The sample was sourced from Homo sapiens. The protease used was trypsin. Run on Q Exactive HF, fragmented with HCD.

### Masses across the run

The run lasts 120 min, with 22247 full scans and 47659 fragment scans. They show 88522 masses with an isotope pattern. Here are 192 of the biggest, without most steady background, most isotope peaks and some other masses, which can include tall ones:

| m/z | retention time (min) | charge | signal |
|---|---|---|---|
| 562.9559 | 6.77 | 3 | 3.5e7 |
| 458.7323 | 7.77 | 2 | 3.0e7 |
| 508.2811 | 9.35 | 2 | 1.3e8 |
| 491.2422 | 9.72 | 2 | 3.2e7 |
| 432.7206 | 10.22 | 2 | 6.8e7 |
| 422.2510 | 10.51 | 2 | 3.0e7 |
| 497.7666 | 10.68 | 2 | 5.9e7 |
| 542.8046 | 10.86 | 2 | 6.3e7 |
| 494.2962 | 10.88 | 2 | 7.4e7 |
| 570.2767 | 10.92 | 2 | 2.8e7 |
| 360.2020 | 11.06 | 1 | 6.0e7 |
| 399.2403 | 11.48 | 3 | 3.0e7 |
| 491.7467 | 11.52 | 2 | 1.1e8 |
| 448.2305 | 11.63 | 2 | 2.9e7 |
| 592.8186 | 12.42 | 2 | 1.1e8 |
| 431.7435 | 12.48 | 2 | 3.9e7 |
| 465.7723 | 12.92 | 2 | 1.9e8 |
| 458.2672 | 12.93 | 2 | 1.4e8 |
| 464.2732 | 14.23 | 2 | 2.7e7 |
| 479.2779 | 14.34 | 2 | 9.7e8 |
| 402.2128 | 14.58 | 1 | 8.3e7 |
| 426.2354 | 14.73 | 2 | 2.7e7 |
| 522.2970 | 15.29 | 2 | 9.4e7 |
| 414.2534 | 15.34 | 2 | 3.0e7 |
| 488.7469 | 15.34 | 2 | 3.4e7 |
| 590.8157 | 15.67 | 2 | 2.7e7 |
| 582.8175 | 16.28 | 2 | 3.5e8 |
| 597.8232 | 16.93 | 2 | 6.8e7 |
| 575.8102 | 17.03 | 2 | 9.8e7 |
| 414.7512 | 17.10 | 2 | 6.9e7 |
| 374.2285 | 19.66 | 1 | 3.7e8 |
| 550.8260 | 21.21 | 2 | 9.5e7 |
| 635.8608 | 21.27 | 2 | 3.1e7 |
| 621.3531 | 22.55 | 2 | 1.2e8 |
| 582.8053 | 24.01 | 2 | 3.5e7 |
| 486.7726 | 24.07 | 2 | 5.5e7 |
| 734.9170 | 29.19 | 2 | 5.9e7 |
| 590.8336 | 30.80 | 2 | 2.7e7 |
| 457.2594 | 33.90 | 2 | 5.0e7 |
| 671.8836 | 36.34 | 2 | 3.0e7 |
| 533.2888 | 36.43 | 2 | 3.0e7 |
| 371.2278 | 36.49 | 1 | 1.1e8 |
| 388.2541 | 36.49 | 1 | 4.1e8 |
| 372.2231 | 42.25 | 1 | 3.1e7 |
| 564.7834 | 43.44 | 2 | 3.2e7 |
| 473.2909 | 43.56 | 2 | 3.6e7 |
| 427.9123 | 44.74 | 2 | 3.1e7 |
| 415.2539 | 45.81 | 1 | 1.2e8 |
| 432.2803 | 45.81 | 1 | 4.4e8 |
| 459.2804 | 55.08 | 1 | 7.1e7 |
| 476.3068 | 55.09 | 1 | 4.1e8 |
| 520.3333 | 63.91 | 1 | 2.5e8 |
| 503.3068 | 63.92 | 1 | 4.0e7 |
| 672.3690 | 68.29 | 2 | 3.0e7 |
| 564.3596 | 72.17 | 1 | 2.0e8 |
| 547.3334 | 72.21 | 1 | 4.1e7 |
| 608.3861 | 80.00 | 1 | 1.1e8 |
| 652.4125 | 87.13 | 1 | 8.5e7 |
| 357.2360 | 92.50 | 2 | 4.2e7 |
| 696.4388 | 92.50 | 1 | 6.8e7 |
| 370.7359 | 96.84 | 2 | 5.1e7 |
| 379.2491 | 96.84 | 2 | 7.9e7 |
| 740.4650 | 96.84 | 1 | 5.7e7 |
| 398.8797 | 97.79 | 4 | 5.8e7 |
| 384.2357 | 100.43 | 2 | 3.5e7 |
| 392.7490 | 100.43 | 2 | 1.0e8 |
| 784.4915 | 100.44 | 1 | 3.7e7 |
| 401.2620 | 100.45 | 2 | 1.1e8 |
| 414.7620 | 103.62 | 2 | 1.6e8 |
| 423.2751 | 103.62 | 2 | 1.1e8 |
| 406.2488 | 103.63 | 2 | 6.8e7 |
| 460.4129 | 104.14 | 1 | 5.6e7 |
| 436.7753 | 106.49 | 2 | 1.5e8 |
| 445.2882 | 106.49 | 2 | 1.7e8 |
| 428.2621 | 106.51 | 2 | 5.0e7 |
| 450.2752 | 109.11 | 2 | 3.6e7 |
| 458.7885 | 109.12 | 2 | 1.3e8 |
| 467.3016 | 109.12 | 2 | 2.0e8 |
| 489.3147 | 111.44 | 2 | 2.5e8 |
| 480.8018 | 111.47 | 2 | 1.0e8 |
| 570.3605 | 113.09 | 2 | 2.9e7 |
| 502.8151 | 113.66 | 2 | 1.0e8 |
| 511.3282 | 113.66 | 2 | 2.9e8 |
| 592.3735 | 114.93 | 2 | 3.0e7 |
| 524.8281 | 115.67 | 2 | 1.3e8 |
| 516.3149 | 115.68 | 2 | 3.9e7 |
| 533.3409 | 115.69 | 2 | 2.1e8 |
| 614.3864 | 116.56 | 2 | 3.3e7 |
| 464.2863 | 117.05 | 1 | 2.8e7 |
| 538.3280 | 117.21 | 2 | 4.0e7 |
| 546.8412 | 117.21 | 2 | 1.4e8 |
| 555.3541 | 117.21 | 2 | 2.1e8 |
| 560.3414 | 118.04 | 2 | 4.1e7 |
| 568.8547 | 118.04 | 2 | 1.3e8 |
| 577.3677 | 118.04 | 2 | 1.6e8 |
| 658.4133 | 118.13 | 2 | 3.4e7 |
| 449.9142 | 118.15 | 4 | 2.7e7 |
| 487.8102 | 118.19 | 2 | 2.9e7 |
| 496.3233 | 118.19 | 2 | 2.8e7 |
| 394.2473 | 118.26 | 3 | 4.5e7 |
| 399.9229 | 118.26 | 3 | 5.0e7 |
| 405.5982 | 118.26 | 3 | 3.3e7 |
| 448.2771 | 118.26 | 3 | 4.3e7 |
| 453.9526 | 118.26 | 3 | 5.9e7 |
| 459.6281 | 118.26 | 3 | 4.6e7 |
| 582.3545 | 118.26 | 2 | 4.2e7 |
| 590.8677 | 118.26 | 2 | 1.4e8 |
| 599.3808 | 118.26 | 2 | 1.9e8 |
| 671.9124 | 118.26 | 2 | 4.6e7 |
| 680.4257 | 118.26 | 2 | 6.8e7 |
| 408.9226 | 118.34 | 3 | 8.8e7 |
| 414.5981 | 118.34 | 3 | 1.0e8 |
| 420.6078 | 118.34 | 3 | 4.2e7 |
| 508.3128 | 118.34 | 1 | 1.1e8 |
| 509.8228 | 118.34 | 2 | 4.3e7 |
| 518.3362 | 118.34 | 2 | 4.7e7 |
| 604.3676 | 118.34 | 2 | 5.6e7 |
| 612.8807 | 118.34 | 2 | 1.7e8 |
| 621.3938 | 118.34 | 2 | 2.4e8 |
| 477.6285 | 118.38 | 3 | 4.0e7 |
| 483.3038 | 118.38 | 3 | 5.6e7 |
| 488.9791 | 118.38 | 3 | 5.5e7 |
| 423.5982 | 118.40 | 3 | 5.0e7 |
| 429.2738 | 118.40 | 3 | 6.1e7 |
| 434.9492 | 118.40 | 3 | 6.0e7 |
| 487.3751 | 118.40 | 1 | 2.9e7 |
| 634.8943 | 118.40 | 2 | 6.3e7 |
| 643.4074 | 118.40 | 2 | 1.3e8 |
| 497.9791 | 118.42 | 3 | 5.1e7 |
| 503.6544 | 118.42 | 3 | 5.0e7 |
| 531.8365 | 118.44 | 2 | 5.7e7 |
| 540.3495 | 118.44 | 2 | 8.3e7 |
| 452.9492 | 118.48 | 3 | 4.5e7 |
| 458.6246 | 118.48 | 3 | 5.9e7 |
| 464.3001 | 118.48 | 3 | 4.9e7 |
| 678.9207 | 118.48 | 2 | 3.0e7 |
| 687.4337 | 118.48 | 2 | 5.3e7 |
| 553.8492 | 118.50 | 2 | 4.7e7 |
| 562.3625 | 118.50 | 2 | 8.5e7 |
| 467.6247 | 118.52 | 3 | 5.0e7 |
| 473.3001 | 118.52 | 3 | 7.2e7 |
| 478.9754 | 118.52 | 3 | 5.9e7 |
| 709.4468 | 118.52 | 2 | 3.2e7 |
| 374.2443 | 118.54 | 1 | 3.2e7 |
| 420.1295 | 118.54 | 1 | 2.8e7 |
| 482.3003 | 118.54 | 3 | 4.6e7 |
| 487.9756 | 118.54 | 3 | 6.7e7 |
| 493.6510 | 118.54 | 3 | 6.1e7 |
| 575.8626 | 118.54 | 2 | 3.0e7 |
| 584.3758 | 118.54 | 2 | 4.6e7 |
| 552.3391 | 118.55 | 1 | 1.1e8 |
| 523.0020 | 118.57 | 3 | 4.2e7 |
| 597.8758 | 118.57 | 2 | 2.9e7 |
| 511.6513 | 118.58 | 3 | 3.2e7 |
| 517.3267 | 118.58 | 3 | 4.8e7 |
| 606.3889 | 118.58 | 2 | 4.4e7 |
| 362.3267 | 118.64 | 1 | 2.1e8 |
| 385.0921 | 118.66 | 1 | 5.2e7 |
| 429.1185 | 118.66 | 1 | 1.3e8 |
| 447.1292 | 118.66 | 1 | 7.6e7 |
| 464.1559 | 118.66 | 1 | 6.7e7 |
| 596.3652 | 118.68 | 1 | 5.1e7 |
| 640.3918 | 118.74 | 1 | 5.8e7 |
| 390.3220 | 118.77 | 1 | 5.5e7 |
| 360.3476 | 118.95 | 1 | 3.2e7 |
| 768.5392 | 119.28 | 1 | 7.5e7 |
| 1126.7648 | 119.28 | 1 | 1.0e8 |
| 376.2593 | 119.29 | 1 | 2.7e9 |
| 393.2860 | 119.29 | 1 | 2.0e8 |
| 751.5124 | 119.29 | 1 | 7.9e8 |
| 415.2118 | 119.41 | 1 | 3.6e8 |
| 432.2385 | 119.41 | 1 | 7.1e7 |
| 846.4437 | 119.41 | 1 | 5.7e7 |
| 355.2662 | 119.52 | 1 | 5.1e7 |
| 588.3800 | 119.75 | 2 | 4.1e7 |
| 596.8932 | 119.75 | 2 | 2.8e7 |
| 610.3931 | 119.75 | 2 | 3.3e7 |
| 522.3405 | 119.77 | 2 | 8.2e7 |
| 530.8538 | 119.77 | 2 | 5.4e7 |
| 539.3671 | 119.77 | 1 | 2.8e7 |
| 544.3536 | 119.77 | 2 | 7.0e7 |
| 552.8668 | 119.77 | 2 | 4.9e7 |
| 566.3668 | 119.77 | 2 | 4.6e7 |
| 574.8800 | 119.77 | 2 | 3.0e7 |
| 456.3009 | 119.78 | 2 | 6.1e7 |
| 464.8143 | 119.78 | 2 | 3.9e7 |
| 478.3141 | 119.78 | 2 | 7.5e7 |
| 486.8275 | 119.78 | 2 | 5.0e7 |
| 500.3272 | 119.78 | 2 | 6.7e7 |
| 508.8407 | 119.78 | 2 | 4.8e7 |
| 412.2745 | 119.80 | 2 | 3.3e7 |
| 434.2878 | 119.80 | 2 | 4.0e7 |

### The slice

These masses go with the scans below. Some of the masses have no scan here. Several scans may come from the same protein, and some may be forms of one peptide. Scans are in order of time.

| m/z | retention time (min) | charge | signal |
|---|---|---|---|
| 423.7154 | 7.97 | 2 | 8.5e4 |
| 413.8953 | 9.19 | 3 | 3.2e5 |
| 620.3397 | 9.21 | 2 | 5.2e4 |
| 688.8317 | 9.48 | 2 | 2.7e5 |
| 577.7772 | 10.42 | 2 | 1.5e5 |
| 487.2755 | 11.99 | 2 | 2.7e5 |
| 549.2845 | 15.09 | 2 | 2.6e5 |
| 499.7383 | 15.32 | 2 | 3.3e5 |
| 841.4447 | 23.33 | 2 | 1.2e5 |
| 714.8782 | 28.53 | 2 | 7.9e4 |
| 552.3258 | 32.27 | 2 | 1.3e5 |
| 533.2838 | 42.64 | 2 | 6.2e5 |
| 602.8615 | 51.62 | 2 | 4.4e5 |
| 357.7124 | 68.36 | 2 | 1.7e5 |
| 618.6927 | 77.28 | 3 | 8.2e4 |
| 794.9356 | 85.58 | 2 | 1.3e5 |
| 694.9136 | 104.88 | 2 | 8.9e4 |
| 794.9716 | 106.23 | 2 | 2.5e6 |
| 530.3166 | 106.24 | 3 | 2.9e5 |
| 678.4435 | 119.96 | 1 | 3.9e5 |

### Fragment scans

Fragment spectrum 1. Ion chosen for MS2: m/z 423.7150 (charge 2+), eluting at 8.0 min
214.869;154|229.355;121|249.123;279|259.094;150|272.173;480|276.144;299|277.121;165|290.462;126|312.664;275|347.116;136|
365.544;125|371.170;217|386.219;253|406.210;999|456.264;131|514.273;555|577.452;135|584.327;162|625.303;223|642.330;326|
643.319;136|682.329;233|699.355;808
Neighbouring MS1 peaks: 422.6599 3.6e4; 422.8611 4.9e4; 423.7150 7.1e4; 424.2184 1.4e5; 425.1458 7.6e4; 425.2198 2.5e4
Possible peptides:
1. FGQQNPR: near certain, 99%
Annotated peaks:
ion	m/z
y4-NH3^2+	249.123
y2	272.173
int(QQN)	371.170
y3	386.219
y4	514.273
y5-NH3	625.303
y5	642.330
y6-NH3	682.329
y6	699.355

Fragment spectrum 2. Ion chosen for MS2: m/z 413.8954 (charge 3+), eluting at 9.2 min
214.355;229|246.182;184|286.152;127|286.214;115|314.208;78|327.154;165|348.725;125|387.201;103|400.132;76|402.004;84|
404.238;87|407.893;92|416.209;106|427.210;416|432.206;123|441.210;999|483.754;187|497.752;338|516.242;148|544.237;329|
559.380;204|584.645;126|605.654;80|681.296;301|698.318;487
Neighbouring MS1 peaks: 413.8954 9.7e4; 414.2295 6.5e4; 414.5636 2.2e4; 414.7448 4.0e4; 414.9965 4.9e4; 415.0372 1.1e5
Possible peptides:
1. REEEHK(lac)LVK: very likely, 90%
Annotated peaks:
ion	m/z
y2	246.182
b2	286.152
int(K(lac)L-CO)	286.214
int(K(lac)L)	314.208
y5^2+	348.725
a3	387.201
y6-H2O^2+	404.238
precursor-H2O^3+	407.893
b6-H2O^2+	432.206
b6^2+	441.210
b7^2+	497.752
a4	516.242
b4	544.237
y4	559.380
b5	681.296

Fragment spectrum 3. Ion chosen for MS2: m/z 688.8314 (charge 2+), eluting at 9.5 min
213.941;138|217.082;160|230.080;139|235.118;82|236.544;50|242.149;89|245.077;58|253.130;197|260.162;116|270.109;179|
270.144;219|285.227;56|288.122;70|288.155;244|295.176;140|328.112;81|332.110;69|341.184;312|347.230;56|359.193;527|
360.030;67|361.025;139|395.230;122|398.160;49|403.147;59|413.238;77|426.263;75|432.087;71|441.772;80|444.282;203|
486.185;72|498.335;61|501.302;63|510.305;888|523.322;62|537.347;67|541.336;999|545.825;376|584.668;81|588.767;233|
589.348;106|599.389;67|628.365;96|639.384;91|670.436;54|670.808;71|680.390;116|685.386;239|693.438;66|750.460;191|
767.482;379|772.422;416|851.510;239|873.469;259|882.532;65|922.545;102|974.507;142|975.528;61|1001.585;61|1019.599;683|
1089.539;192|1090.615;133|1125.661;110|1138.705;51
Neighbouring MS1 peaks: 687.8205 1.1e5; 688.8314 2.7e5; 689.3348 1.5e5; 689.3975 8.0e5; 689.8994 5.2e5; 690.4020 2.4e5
Possible peptides:
1. ASEDTTSGSPPK(lac)K: very likely, 90%
Annotated peaks:
ion	m/z
b3-H2O	270.109
b3	288.122
int(SED)	332.110
y2	347.230
int(PPK(lac))	395.230
b4	403.147
y3	444.282
b5-H2O	486.185
y4-H2O	523.322
y4	541.336
y5	628.365
y6	685.386
y7	772.422
y8	873.469
y9	974.507
y10	1089.539

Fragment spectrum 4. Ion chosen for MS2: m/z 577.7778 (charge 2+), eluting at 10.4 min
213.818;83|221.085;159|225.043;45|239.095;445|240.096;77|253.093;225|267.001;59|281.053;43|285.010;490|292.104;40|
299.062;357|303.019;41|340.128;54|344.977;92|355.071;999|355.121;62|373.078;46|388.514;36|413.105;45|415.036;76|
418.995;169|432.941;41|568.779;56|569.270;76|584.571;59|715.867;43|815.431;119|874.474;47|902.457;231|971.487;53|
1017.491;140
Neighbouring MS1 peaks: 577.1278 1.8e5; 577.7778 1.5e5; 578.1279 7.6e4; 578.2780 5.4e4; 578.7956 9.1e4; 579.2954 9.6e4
Possible peptides:
1. HDSPEDVK(lac)R: toss-up, 40%
Annotated peaks:
ion	m/z
b2	253.093
b3	340.128
precursor-H2O^2+	568.779
precursor-NH3^2+	569.270
y6	815.431
y7	902.457
y8	1017.491

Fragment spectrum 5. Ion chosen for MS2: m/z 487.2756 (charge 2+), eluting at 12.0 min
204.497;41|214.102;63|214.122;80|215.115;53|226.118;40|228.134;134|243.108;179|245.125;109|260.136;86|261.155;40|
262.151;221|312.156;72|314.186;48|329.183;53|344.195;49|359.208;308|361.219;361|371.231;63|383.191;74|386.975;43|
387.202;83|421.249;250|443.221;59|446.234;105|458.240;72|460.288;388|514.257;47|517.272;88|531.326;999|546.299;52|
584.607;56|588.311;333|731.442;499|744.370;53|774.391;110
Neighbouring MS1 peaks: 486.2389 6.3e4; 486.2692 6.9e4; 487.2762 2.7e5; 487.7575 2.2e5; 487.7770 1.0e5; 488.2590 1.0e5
Possible peptides:
1. GGQK(lac)AVVSR: very likely, 90%
Annotated peaks:
ion	m/z
a3	215.115
b3	243.108
y2-NH3	245.125
y2	262.151
int(QK(lac))	329.183
y3-NH3	344.195
y3	361.219
int(K(lac)AV)	371.231
y7-H2O^2+	421.249
b4	443.221
y4	460.288
b5	514.257
y5	531.326
y6	731.442

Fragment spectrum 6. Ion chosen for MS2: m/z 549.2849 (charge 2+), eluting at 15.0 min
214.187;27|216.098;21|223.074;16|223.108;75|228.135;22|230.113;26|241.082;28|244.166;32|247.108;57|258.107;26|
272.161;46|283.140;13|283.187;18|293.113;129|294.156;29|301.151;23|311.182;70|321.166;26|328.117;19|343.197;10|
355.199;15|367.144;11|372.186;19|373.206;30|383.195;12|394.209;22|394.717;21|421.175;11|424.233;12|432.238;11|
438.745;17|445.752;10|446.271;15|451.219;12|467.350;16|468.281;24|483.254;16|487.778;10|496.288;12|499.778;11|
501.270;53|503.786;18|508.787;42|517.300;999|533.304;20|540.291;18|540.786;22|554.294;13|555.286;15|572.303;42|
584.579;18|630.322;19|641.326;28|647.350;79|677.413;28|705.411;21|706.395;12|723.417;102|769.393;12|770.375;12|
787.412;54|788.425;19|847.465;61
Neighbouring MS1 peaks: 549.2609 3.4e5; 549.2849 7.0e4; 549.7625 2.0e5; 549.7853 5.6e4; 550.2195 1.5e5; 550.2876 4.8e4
Possible peptides:
1. SYK(lac)NSGTIR: toss-up, 40%
Annotated peaks:
ion	m/z
a2	223.108
b4^2+	283.140
y7^2+	424.233
y4	446.271
b3	451.219
y5	533.304
y6-NH3	630.322
y6	647.350
y7	847.465

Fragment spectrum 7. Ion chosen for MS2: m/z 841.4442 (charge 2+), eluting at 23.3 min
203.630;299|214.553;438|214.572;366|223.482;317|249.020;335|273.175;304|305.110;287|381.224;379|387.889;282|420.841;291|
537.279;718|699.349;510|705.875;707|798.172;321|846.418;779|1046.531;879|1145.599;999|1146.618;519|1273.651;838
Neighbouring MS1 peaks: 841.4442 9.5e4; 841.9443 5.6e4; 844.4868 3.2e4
Possible peptides:
1. AVTHQVK(lac)FGQQNPR: toss-up, 40%
Annotated peaks:
ion	m/z
b5	537.279
y6	699.349
y7	846.418
y8	1046.531
y9	1145.599
y10	1273.651

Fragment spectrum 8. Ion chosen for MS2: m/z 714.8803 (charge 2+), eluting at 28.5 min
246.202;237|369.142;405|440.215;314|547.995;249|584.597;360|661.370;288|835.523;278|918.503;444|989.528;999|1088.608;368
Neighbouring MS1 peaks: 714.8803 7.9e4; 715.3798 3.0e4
Possible peptides:
1. GPGEVAGTVTGQK(lac)R: long shot, 35%
Annotated peaks:
ion	m/z
b5	440.215
y5	661.370
y8	918.503
y10	1088.608

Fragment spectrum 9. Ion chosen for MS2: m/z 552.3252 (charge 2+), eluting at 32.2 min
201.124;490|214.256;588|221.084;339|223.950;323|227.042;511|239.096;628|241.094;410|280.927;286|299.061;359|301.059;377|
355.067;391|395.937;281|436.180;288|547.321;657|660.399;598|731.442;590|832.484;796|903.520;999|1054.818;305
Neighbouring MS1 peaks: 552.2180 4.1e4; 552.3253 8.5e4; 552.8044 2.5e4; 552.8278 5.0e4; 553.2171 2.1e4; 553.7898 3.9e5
Possible peptides:
1. VTATALK(lac)TAR: likely, 75%
Annotated peaks:
ion	m/z
b2	201.124
y4	547.321
y5	660.399
y6	731.442
y7	832.484
y8	903.520

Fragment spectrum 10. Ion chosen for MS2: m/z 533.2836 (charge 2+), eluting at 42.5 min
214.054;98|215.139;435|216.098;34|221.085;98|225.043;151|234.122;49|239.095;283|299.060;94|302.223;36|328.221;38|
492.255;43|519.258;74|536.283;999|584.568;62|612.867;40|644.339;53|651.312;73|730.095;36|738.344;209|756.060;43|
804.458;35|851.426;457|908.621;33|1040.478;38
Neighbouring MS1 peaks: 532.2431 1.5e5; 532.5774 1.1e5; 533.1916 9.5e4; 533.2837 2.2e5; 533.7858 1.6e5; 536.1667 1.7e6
Possible peptides:
1. TLLSDPTYR: near certain, 99%
Annotated peaks:
ion	m/z
b2	215.139
b3	328.221
y4-NH3	519.258
y4	536.283
y5	651.312
y6	738.344
y7	851.426

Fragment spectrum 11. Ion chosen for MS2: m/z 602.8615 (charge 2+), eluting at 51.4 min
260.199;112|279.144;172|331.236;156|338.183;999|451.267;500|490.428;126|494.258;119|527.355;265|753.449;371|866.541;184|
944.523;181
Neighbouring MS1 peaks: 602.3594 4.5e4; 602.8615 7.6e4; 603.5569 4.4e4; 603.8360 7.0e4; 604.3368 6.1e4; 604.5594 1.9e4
Possible peptides:
1. K(lac)HLPEPVAIK via the M+1 peak: very likely, 90%
Annotated peaks:
ion	m/z
y2	260.199
y3	331.236
b2	338.183
b3	451.267
int(PEPVA)	494.258
y5	527.355
y7	753.449
y8	866.541
b8	944.523

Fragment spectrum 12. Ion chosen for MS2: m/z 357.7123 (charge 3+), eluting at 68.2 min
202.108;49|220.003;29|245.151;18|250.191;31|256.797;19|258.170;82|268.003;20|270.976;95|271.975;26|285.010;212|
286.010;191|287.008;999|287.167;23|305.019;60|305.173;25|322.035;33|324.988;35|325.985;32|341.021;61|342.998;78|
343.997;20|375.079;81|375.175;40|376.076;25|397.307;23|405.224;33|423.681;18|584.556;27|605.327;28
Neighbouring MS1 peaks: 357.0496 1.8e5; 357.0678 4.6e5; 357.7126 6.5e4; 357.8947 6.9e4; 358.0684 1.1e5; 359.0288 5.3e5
Possible peptides: none found

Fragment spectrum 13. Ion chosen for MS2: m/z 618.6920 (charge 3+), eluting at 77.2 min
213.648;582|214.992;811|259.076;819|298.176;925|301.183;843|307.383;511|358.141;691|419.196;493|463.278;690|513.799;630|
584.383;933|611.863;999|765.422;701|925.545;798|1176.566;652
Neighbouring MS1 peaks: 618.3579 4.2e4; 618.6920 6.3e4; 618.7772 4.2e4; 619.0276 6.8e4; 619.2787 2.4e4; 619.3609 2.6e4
Possible peptides:
1. LSAM(ox)LVPVTPEVK(lac)PKR via the M+1 peak: long shot, 20%
2. LSAM(ox)LVPVTPEVKPK(lac)R via the M+1 peak: long shot, 20%
The site of the modification is ambiguous.
Annotated peaks for the first candidate:
ion	m/z
int(PVT)	298.176
b4	419.196
y7^2+	463.278
y8^2+	513.799
y10^2+	611.863
y7	925.545

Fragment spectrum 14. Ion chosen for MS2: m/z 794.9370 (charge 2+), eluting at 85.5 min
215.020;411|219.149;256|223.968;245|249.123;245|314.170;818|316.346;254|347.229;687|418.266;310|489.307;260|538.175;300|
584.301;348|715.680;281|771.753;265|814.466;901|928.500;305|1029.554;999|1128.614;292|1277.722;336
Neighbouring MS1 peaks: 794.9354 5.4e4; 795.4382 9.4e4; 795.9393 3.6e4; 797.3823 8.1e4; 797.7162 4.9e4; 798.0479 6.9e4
Possible peptides:
1. ALEFVTNPDIAAK(lac)K: very likely, 90%
Annotated peaks:
ion	m/z
b3	314.170
y2	347.229
y3	418.266
y4	489.307
y7	814.466
y8	928.500
y9	1029.554
y10	1128.614

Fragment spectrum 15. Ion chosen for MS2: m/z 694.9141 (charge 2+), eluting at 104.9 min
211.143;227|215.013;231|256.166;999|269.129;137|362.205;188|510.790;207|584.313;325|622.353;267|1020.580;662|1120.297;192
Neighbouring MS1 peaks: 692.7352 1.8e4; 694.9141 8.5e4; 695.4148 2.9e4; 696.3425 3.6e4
Possible peptides:
1. AAILPTSIFLTNK: very likely, 90%
Annotated peaks:
ion	m/z
int(LP)	211.143
b3	256.166
y3	362.205
y9^2+	510.790
y5	622.353
y9	1020.580

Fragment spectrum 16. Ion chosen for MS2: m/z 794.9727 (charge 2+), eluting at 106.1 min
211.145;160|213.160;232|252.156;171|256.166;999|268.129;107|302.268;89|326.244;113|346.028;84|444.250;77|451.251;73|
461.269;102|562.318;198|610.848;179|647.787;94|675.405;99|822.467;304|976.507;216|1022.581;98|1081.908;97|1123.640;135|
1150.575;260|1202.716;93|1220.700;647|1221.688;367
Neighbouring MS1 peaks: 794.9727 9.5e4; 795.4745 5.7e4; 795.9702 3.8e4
Relative to scan 15, the neutral mass is about 200.12 Da heavier. The peaks in common include that scan's b3. Shifted by that mass, divided by the ion's charge: that scan's y3 to 562.318 (y4 here), y5 to 822.467 (y6 here), y9 to 1220.700 (y10 here), y9^2+ to 610.848 (y10^2+ here).
Possible peptides:
1. AAILPTSIFLTNK(lac)K: very likely, 85%
Annotated peaks:
ion	m/z
int(LP)	211.145
b3	256.166
y3-NH3	444.250
y3	461.269
y4	562.318
y10^2+	610.848
y5	675.405
y6	822.467
y8	1022.581
y9	1123.640
y10	1220.700

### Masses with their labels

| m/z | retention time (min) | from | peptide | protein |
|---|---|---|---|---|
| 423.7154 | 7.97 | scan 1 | FGQQNPR | ZC3H15 |
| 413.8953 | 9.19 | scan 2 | REEEHK(lac)LVK | UTP20 |
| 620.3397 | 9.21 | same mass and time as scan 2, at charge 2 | REEEHK(lac)LVK | UTP20 |
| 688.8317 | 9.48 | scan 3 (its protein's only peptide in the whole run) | ASEDTTSGSPPK(lac)K | API5 (rests on one peptide) |
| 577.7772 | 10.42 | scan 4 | HDSPEDVK(lac)R (only a guess) | STIP1, if the peptide is right |
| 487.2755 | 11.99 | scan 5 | GGQK(lac)AVVSR | UTP20 |
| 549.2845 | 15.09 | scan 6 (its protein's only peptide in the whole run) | SYK(lac)NSGTIR (only a guess) | CPNE1, if the peptide is right (rests on one peptide) |
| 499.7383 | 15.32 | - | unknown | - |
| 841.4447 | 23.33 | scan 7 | AVTHQVK(lac)FGQQNPR (only a guess) | ZC3H15, if the peptide is right |
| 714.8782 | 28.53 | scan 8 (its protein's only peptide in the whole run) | GPGEVAGTVTGQK(lac)R (only a guess) | METTL3, if the peptide is right (rests on one peptide) |
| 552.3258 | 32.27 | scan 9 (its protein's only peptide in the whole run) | VTATALK(lac)TAR (uncertain) | TSR2, if the peptide is right (rests on one peptide) |
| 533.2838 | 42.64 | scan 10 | TLLSDPTYR | STIP1 |
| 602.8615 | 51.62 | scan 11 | K(lac)HLPEPVAIK via the M+1 peak | UTP20 |
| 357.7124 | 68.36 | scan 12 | unknown | - |
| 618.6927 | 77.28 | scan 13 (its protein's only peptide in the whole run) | LSAM(ox)LVPVTPEVK(lac)PKR via the M+1 peak (only a guess) | HMGN5, if the peptide is right (rests on one peptide) |
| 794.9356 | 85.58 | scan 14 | ALEFVTNPDIAAK(lac)K | UTP20 |
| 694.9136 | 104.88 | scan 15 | AAILPTSIFLTNK | PRMT5 |
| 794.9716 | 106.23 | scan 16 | AAILPTSIFLTNK(lac)K | PRMT5 |
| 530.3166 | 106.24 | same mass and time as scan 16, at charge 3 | AAILPTSIFLTNK(lac)K | PRMT5 |
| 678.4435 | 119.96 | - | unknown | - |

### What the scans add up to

- Scans 2, 5, 11 and 14: 4 peptides of Small subunit processome component 20 homolog (UTP20, O75691). These scans cover residues 1801-1809, 2068-2076, 2510-2519 and 2732-2745 of its 2785 residues.
- Scans 15 and 16: 2 peptides of Protein arginine N-methyltransferase 5 (PRMT5, O14744). These scans cover residues 228-241 of its 637 residues.